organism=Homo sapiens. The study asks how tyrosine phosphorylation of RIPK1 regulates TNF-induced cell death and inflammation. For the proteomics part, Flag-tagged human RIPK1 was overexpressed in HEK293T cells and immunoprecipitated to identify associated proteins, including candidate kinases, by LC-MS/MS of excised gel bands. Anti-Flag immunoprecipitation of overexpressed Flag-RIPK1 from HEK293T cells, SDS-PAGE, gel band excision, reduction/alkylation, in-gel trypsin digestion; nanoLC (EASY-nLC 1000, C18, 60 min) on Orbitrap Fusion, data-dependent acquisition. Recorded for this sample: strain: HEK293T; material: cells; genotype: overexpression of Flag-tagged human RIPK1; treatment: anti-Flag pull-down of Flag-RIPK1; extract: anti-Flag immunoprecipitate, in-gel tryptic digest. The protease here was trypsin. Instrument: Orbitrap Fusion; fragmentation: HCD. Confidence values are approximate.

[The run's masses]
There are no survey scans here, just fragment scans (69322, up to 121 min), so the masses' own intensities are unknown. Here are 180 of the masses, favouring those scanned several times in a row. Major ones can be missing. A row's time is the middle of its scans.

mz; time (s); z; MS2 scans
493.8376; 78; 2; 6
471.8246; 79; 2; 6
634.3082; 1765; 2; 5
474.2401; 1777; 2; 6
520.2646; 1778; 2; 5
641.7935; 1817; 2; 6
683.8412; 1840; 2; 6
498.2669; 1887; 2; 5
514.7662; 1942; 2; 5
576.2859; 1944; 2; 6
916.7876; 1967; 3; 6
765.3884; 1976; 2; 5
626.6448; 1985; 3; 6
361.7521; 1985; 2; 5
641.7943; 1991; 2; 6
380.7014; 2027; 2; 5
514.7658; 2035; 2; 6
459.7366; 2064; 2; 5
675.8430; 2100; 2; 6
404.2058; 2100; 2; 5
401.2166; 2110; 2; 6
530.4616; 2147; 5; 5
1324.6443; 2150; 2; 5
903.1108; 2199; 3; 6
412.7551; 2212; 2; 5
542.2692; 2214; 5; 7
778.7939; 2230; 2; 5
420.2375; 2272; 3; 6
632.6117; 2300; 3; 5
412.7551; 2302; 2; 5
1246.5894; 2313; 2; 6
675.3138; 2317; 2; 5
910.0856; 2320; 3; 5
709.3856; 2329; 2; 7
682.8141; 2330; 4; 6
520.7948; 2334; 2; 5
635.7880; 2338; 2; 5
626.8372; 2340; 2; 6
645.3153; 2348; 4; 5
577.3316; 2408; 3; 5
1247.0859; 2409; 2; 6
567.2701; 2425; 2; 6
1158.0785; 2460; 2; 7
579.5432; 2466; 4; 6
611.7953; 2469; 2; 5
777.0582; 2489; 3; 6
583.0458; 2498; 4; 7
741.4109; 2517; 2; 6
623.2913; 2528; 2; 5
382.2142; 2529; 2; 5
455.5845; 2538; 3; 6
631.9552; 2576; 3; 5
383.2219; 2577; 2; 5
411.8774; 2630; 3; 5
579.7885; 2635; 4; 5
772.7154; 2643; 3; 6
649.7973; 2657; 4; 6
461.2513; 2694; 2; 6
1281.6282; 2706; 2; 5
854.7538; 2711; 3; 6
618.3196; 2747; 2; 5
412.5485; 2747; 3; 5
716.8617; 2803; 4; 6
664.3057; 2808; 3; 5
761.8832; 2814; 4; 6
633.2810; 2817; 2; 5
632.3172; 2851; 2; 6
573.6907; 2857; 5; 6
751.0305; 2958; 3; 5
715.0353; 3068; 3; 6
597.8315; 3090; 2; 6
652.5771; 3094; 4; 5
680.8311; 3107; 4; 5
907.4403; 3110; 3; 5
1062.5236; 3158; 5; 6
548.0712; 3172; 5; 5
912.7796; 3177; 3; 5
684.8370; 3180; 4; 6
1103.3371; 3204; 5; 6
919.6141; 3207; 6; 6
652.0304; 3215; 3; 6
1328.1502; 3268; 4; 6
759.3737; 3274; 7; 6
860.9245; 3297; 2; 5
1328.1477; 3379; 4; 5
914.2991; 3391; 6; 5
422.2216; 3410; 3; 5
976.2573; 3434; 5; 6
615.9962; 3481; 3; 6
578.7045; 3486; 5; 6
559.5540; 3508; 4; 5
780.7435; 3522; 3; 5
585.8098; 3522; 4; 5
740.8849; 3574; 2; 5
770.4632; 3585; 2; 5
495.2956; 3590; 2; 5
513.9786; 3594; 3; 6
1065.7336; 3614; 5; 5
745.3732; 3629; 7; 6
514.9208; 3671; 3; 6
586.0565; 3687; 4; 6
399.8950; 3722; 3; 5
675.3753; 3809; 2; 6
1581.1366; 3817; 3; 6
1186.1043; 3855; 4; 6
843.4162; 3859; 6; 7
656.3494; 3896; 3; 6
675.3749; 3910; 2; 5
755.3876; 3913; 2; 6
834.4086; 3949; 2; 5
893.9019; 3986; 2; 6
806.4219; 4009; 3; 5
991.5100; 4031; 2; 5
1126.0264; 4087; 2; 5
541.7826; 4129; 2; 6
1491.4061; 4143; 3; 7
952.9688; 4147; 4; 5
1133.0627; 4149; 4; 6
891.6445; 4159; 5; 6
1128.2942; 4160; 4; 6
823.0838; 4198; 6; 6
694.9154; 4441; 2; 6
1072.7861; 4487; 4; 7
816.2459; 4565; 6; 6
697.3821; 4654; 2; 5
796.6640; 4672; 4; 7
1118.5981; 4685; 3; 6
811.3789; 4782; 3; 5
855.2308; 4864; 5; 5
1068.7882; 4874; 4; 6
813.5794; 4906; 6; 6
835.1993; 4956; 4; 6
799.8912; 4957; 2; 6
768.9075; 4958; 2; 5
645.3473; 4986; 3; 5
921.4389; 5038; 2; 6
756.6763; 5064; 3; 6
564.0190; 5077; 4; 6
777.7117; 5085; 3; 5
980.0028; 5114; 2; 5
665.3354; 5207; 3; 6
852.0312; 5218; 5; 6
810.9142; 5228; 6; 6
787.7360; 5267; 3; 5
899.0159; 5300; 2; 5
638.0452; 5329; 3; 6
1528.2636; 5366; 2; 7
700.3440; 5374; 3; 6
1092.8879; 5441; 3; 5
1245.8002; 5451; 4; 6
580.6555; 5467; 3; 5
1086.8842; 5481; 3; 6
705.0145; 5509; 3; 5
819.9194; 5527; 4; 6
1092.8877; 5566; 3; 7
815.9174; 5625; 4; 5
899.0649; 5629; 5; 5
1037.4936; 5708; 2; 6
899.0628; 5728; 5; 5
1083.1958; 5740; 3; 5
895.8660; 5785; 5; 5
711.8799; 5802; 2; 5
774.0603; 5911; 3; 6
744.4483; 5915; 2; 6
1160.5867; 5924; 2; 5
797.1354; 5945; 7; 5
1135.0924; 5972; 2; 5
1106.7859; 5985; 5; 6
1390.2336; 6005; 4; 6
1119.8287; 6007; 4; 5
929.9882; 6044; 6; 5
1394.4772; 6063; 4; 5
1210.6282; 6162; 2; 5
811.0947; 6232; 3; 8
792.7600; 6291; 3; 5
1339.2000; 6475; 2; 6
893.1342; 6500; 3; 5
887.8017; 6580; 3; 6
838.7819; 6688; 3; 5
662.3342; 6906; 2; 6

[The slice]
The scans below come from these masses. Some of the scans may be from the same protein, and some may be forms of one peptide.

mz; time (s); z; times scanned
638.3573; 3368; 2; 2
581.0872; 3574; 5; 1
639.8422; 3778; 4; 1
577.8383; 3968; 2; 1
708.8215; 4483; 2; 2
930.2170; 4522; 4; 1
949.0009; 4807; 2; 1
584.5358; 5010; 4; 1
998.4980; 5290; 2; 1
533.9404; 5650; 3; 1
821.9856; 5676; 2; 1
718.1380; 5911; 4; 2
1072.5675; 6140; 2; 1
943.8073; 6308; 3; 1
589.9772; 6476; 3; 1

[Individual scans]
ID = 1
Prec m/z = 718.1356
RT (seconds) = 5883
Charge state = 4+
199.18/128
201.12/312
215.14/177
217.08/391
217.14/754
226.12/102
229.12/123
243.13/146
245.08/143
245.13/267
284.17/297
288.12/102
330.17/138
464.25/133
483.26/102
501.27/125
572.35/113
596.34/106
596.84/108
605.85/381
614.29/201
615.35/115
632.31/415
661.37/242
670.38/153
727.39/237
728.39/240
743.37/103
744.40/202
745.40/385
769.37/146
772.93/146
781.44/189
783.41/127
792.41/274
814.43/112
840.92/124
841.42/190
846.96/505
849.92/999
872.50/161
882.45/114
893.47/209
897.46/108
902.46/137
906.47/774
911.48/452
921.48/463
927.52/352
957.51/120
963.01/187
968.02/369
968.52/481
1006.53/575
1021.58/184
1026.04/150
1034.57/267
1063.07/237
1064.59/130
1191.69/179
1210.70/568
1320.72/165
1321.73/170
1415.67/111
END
Best candidate: MITSAAGIISLLDEDEPQLKEFALHK [firm, 99%]
Protein: 26S proteasome non-ATPase regulatory subunit 1 (PSMD1, Q99460)
Peaks accounted for: int. IS 201.12, int. IT 215.14, int. DE-CO 217.08, a2 217.14, int. PQ 226.12, int. LD 229.12, int. DE 245.08, b2 245.13, y2 284.17, y10-H2O^2 596.84, y10^2 605.85, b7-H2O 614.29, b7 632.31, y11-H2O^2 661.37, b8-H2O 727.39, y6 744.40, b8 745.40, y13-H2O^2 783.41, y13^2 792.41, y14-H2O^2 840.92, y14-H2O^2+i 841.42, y14^2 849.92, y7 872.50, y15-H2O^2 897.46, y15^2 906.47, y16^2 963.01, y17^2 1006.53, y18^2 1063.07, y10 1210.70, y11-H2O 1321.73

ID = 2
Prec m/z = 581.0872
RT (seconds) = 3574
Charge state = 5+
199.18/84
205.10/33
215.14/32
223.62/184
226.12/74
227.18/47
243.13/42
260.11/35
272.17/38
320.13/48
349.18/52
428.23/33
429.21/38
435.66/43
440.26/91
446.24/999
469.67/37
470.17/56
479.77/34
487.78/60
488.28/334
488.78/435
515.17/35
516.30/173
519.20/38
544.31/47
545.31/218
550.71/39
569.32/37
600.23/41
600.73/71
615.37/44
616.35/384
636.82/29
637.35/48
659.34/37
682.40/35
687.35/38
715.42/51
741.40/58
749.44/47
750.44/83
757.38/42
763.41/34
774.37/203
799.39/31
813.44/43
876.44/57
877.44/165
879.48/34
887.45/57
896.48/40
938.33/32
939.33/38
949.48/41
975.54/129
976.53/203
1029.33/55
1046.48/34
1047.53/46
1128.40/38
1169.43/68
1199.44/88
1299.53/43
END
Best candidate: no confident match

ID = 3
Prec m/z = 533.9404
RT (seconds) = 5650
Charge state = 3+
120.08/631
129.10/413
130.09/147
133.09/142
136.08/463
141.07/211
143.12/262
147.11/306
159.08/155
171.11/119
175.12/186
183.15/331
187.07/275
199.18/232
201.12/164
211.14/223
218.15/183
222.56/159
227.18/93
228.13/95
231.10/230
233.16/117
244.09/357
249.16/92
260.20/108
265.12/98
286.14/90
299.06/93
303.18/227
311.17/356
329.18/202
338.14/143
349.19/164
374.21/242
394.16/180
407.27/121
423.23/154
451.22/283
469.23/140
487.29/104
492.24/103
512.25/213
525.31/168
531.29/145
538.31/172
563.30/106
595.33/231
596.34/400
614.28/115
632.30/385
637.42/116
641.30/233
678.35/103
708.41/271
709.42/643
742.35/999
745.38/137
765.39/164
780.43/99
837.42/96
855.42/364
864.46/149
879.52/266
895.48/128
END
Best candidate: EEPIYIITEYMAK [firm, 99%]
Protein: Tyrosine-protein kinase Lyn (LYN, P07948)
Peaks accounted for: y1-H2O 129.10, y1-NH3 130.09, imm Y 136.08, y1 147.11, y2-NH3 201.12, y2 218.15, a2 231.10, b3-H2O 338.14, y3 349.19, int. PIY 374.21, int. TEY 394.16, b4-H2O 451.22, b4 469.23, int. PIYI 487.29, y4 512.25, b5-H2O 614.28, b5 632.30, y5 641.30, y6 742.35, b6 745.38, y7-H2O 837.42, y7 855.42

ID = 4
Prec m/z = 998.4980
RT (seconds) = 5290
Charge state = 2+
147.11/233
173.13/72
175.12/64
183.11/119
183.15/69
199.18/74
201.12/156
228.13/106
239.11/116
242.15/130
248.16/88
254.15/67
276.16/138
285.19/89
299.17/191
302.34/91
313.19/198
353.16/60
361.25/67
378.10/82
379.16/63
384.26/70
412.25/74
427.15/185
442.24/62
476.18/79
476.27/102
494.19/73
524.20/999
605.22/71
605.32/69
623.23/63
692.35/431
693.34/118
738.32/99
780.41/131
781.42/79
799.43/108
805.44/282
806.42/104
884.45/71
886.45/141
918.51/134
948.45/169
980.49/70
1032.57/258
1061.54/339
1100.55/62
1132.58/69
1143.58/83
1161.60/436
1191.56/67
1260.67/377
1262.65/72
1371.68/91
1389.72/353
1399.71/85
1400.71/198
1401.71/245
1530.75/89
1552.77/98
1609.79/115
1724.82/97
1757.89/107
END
Best candidate: ISADGYEVENLISEDLTK [firm, 99%]
Protein: RING finger protein 37 (UBOX5, O94941)
Peaks accounted for: y1 147.11, a2 173.13, b2-H2O 183.11, b2 201.12, int. NL 228.13, y2 248.16, b3-H2O 254.15, y3 361.25, y4 476.27, y5 605.32, y6 692.35, y7 805.44, y8 918.51, y9 1032.57, y10-H2O 1143.58, y10 1161.60, b11 1191.56, y11 1260.67, y12 1389.72, y13 1552.77, y14 1609.79, y15 1724.82

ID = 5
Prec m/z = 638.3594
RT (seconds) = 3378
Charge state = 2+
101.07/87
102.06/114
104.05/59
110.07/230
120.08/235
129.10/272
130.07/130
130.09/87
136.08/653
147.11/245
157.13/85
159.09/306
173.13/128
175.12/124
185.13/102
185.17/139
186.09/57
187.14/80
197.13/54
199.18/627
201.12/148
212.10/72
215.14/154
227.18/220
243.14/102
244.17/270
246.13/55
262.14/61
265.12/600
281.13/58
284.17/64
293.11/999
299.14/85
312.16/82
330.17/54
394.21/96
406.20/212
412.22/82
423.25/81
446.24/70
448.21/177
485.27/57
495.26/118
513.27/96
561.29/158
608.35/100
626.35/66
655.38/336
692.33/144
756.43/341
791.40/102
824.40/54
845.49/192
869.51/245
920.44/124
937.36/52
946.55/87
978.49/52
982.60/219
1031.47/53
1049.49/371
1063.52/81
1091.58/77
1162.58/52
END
Best candidate: LAESM[+15.9949]IQNLIK [tentative, 55%]
Protein: Protein diaphanous homolog 3 (DIAPH3, Q9NSV4), if the peptide is right
Peaks accounted for: imm Q 101.07, imm E 102.06, imm M 104.05, y1-H2O 129.10, y1-NH3 130.09, y1 147.11, a2 157.13, b2 185.13, y9 1091.58

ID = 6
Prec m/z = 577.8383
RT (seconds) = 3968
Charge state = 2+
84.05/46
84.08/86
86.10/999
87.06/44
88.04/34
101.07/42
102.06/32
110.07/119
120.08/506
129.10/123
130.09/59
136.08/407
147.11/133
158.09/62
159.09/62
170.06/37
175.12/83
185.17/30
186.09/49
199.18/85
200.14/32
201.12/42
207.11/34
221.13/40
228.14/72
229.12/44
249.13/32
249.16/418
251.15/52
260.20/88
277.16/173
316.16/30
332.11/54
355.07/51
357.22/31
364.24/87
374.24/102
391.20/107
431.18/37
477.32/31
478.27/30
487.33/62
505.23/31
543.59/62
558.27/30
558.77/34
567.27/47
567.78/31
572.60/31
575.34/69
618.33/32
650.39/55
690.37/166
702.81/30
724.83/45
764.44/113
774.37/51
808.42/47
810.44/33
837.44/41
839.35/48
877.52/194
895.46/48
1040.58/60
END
Best candidate: IYLNYINLK picked at isotope +1 [firm, 99%]
Protein: Beta-alanine-activating enzyme (AASDH, Q4L235)
Peaks accounted for: imm K-NH3 84.08, imm L/I 86.10, imm N 87.06, y1-H2O 129.10, y1-NH3 130.09, imm Y 136.08, y1 147.11, int. LN-CO 200.14, int. LN 228.14, a2 249.16, y2 260.20, b2 277.16, y3-NH3 357.22, y3 374.24, int. YLN 391.20, y4 487.33, y5 650.39, y6 764.44, y7 877.52, y8 1040.58

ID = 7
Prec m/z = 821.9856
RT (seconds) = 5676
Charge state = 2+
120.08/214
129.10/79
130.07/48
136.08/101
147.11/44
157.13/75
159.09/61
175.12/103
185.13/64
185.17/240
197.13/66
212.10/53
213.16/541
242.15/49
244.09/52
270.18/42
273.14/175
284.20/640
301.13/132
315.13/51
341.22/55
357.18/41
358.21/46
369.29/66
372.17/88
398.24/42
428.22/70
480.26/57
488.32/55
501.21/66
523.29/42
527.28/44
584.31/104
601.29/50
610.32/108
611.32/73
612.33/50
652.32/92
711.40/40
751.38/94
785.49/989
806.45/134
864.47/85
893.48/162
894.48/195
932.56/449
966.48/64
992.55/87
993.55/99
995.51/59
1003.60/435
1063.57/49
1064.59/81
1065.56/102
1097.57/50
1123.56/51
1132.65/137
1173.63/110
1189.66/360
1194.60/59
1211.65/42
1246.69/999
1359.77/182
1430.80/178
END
Best candidate: VLALGGEAFPSLTVLR [firm, 99%]
Protein: Beta-alanine-activating enzyme (AASDH, Q4L235)
Peaks accounted for: imm F 120.08, int. LA-CO 157.13, y1 175.12, int. LA 185.13, a2 185.17, b2 213.16, int. ALG 242.15, int. GGE 244.09, b3 284.20, int. GGEA 315.13, int. LGGE 357.18, y4 488.32, b8 711.40, y7 785.49, y8 932.56, y9 1003.60, y10 1132.65, y11 1189.66, y12 1246.69, y13 1359.77, y14 1430.80
Probable co-eluting peptide: NWAEVFGEGNM[+15.9949]FAVSPVSTFQK (3+), giving y1 147.11, b2 301.13, b3 372.17, b4 501.21, y4 523.29, y5 610.32, y7 806.45, y8 893.48, y9 992.55

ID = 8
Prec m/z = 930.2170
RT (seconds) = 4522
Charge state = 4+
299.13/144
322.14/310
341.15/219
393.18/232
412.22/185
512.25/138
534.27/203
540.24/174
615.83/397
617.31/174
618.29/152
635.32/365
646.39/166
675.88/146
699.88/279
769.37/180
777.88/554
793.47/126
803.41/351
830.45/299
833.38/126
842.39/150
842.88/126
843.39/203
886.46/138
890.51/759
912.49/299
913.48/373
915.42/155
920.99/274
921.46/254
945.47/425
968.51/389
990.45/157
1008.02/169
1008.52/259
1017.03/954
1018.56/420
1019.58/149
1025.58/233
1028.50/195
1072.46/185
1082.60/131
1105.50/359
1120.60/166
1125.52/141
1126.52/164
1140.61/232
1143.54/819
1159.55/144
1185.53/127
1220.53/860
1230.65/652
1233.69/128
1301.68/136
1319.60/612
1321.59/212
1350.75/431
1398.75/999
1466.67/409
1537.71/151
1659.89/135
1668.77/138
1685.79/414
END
Best candidate: GTAAENKENLDPSNLMPPPNQTPAPDQPFALSTVR [good, 90%]
Protein: Holocytochrome c-type synthase (HCCS, P53701)
Peaks accounted for: int. PSN 299.13, int. PDQ 341.15, int. PSNL 412.22, int. PPPNQ 534.27, y11^2 615.83, int. PPPNQT 635.32, y6 646.39, y13^2 699.88, b15-NH3^2 769.37, b15^2 777.88, y7 793.47, b16^2 843.39, y8 890.51, b9 915.42, y18^2 968.51, y19-H2O^2 1008.02, y19-NH3^2 1008.52, y19^2 1017.03, y9 1018.56, b10 1028.50, b11-H2O 1125.52, b11-H2O+i 1126.52, b11 1143.54, y11 1230.65, y12 1301.68, y13 1398.75, b15-NH3 1537.71, b16-NH3 1668.77, b16 1685.79

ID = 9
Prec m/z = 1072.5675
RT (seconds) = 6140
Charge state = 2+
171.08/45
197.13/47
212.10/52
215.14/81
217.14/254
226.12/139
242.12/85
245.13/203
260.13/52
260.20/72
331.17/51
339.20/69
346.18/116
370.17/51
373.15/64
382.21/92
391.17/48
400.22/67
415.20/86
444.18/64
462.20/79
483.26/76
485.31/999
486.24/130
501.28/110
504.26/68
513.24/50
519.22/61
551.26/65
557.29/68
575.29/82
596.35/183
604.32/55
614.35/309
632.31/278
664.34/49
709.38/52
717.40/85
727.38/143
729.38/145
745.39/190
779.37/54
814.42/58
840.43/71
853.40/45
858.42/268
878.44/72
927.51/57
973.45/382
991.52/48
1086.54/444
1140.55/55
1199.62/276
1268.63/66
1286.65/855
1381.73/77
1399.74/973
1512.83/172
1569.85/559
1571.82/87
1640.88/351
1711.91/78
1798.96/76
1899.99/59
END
Against scan 1, this peptide measures about 725.39 Da lighter. Shared peaks include that scan's b2, b7 and b8. Shifted by that mass: scan 1's y10 to 485.31 (y4 here).
Best candidate: MITSAAGIISLLDEDEPQLK [firm, 99%]
Protein: 26S proteasome non-ATPase regulatory subunit 1 (PSMD1, Q99460)
Peaks accounted for: int. IT-H2O 197.13, int. IT 215.14, a2 217.14, int. PQ 226.12, b2 245.13, y2 260.20, int. TSAA 331.17, int. PQL 339.20, b3 346.18, b4-H2O 415.20, y4 485.31, b5-H2O 486.24, b5 504.26, b6 575.29, a7 604.32, b7 632.31, a8 717.40, b8-H2O 727.38, y6 729.38, b8 745.39, y7 858.42, b10-H2O 927.51, y8 973.45, y9 1086.54, y10 1199.62, y11-H2O 1268.63, y11 1286.65, y12-H2O 1381.73, y12 1399.74, y13 1512.83, y14 1569.85, y15 1640.88, y16 1711.91, y17 1798.96, y18 1899.99

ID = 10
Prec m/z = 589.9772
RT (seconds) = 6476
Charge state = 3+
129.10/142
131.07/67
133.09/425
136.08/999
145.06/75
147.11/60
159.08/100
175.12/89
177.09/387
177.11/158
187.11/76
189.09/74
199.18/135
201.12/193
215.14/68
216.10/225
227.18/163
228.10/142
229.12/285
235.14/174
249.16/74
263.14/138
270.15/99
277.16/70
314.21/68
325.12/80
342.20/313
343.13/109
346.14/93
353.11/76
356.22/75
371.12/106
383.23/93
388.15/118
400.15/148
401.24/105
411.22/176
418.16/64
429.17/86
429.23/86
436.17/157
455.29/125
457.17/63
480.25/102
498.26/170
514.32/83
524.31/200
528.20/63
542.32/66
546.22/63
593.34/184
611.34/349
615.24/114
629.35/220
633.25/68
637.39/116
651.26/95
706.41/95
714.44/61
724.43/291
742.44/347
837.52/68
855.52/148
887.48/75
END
Best candidate: none found

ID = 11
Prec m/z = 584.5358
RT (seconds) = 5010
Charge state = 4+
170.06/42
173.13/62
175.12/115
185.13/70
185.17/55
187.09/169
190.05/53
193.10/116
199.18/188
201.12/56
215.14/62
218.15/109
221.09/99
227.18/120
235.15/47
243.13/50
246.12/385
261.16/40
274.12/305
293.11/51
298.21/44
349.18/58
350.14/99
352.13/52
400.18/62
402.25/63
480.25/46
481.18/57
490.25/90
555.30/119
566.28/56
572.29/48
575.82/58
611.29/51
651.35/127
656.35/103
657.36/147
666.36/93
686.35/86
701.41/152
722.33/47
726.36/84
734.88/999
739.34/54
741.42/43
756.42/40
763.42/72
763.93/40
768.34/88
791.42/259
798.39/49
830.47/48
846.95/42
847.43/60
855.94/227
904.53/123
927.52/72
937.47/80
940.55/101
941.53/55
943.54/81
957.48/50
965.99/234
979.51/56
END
Best candidate: SWMGYELPFDRHDWIINR [firm, 99%]
Protein: Holocytochrome c-type synthase (HCCS, P53701)
Peaks accounted for: y1 175.12, int. GY-CO 193.10, int. II-CO 199.18, int. EL-CO 215.14, int. GY 221.09, int. II 227.18, int. EL 243.13, a2 246.12, b2 274.12, int. YE 293.11, int. GYE 350.14, int. MGY 352.13, y3 402.25, int. MGYE 481.18, y11^3 490.25, y8^2 555.30, y10^2 686.35, y5 701.41, y11-NH3^2 726.36, y11^2 734.88, int. PFDRHD 768.34, y12^2 791.42, y13-H2O^2 846.95, y13-NH3^2 847.43, y13^2 855.94, y14^2 937.47, y15-NH3^2 957.48, y15^2 965.99

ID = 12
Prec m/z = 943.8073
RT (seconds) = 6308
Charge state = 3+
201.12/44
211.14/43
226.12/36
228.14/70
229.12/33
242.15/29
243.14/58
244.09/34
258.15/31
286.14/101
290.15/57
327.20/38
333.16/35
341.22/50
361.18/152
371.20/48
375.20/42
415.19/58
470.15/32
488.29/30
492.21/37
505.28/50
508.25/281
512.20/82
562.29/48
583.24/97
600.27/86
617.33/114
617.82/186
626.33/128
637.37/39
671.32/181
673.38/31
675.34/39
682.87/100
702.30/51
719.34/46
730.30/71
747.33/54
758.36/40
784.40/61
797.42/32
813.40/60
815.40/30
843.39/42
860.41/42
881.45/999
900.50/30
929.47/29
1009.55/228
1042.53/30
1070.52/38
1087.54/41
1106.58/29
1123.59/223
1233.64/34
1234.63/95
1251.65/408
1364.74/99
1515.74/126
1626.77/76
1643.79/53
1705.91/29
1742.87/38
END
Best candidate: GDLENAFLNLVQC[+47.9847]IQNKPLYFADR [good, 90%]
Protein: Annexin A2 (ANXA2, P07355)
Peaks accounted for: int. DL-CO 201.12, int. PL 211.14, int. LN 228.14, int. DL 229.12, int. IQ 242.15, int. LE 243.14, int. EN 244.09, a3 258.15, b3 286.14, y2 290.15, int. NLV 327.20, int. NAF 333.16, int. LNL 341.22, y3 361.18, int. QNK 371.20, int. FLN 375.20, b4 415.19, int. LVQC[+47.9847] 492.21, y8^2 505.28, y4 508.25, b5-NH3 512.20, y9^2 562.29, b6-NH3 583.24, b6 600.27, y10-H2O^2 617.33, y10-NH3^2 617.82, y10^2 626.33, y5 671.32, y11^2 682.87, a7 719.34, b7-NH3 730.30, b7 747.33, y6 784.40, y13-H2O^2 813.40, b8-NH3 843.39, b8 860.41, y7 881.45, y8 1009.55, b10-NH3 1070.52, b10 1087.54, y9-NH3 1106.58, y9 1123.59, y10-H2O 1233.64, y10-NH3 1234.63, y10 1251.65, y11 1364.74, y12 1515.74, y13-NH3 1626.77, y13 1643.79, y14 1742.87

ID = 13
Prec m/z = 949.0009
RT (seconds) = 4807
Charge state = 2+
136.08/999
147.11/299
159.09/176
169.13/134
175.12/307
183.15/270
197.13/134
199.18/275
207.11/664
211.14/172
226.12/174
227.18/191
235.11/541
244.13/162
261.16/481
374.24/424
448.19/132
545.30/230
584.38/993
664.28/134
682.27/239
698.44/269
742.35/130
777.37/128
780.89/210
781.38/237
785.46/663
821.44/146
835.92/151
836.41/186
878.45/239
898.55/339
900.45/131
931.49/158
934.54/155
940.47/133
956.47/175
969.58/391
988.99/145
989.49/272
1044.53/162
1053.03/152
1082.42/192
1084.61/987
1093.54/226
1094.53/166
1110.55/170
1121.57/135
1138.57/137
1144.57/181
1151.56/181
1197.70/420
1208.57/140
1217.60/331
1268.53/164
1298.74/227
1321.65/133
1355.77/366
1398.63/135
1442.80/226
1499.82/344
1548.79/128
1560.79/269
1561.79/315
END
Best candidate: SFYGSGTIDALSNPILNK [firm, 99%]
Protein: Fidgetin-like protein 1 (FIGNL1, Q6PIW4)
Peaks accounted for: imm Y 136.08, y1 147.11, int. PI-CO 183.15, int. IL-CO 199.18, a2 207.11, int. PI 211.14, int. IL 227.18, b2 235.11, y2-NH3 244.13, y2 261.16, y3 374.24, y5 584.38, y7 785.46, y8 898.55, prec-NH3^2 940.47, y9 969.58, y10 1084.61, b11-H2O 1094.53, y11 1197.70, y12 1298.74, y13 1355.77, y14 1442.80, y15 1499.82

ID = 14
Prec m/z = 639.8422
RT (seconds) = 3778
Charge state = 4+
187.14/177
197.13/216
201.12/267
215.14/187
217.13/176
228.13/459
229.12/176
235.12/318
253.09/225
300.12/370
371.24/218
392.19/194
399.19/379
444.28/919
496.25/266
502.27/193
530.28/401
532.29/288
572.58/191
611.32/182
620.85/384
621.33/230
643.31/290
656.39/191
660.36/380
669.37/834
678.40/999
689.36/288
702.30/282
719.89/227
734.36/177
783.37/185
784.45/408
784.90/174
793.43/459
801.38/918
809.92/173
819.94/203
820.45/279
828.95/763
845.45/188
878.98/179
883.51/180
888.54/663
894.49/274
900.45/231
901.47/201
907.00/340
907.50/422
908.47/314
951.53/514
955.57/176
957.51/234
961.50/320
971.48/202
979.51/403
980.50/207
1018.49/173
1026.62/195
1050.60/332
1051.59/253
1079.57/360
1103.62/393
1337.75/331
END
Best candidate: VPSDPFTGVAFTPHSQPLPHPSLK [firm, 98%]
Protein: RING finger protein 37 (UBOX5, O94941)
Peaks accounted for: b2 197.13, int. SL 201.12, int. GVA 228.13, int. PH 235.12, int. PSD 300.12, b4 399.19, y4 444.28, b5 496.25, int. PFTGV 502.27, int. PHPSL 532.29, y11^2 620.85, b6 643.31, y12-H2O^2 660.36, y12^2 669.37, y6 678.40, y13^2 719.89, b8-H2O 783.37, y14-NH3^2 784.90, y14^2 793.43, b8 801.38, y15-H2O^2 819.94, y15-NH3^2 820.45, y15^2 828.95, y8 888.54, b9 900.45, y17^2 907.00, y17^2+i 907.50, y18^2 957.51, b10 971.48, y20^2 1079.57, y10 1103.62, y12 1337.75

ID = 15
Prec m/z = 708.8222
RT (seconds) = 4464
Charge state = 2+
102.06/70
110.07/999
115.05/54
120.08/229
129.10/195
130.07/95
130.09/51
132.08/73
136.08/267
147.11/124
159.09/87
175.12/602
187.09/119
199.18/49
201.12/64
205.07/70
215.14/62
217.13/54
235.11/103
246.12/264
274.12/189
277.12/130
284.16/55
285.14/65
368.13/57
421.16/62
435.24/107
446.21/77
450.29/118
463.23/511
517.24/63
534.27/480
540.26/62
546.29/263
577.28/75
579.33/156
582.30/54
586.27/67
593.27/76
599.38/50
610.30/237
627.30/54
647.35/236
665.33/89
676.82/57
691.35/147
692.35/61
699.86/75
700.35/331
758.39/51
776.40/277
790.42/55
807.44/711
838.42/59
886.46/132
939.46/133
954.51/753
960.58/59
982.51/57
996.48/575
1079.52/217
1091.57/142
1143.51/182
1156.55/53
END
Best candidate: SWM[+15.9949]GYELPFDR [firm, 99%]
Protein: Holocytochrome c-type synthase (HCCS, P53701)
Peaks accounted for: imm E 102.06, imm F 120.08, imm Y 136.08, imm W 159.09, y1 175.12, a2 246.12, b2 274.12, int. M[+15.9949]GY 368.13, b3 421.16, y4-NH3 517.24, y4 534.27, y5 647.35, prec-CH4SO^2 676.82, y6-H2O 758.39, y6 776.40, y7 939.46, y8 996.48, y9-CH4SO 1079.52, y9 1143.51

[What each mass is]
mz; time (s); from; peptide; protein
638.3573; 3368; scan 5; LAESM[+15.9949]IQNLIK (uncertain); DIAPH3, if the peptide is right
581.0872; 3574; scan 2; unknown; -
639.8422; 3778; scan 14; VPSDPFTGVAFTPHSQPLPHPSLK; UBOX5
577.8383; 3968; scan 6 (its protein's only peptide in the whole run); IYLNYINLK picked at isotope +1; AASDH (rests on one peptide)
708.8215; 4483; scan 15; SWM[+15.9949]GYELPFDR; HCCS
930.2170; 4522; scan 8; GTAAENKENLDPSNLMPPPNQTPAPDQPFALSTVR; HCCS
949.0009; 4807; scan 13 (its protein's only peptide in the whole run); SFYGSGTIDALSNPILNK; FIGNL1 (rests on one peptide)
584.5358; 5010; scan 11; SWMGYELPFDRHDWIINR; HCCS
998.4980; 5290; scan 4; ISADGYEVENLISEDLTK; UBOX5
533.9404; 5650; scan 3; EEPIYIITEYMAK; LYN
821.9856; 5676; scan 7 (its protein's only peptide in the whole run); VLALGGEAFPSLTVLR; AASDH (rests on one peptide)
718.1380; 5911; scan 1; MITSAAGIISLLDEDEPQLKEFALHK; PSMD1
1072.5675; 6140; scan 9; MITSAAGIISLLDEDEPQLK; PSMD1
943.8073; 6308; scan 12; GDLENAFLNLVQC[+47.9847]IQNKPLYFADR; ANXA2
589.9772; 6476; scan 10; unknown; -

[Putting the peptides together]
- Scans 1 and 9: 2 peptides of 26S proteasome non-ATPase regulatory subunit 1 (PSMD1, Q99460). These scans cover residues 1-26 of its 953 residues.
- Scans 4 and 14: 2 peptides of RING finger protein 37 (UBOX5, O94941). These scans cover residues 19-36 and 302-325 of its 541 residues.
- Scans 6 and 7: 2 peptides of Beta-alanine-activating enzyme (AASDH, Q4L235). These scans cover residues 314-329 and 536-544 of its 1098 residues.
- Scans 8, 11 and 15: 3 peptides of Holocytochrome c-type synthase (HCCS, P53701). These scans cover residues 70-104 and 200-217 of its 268 residues.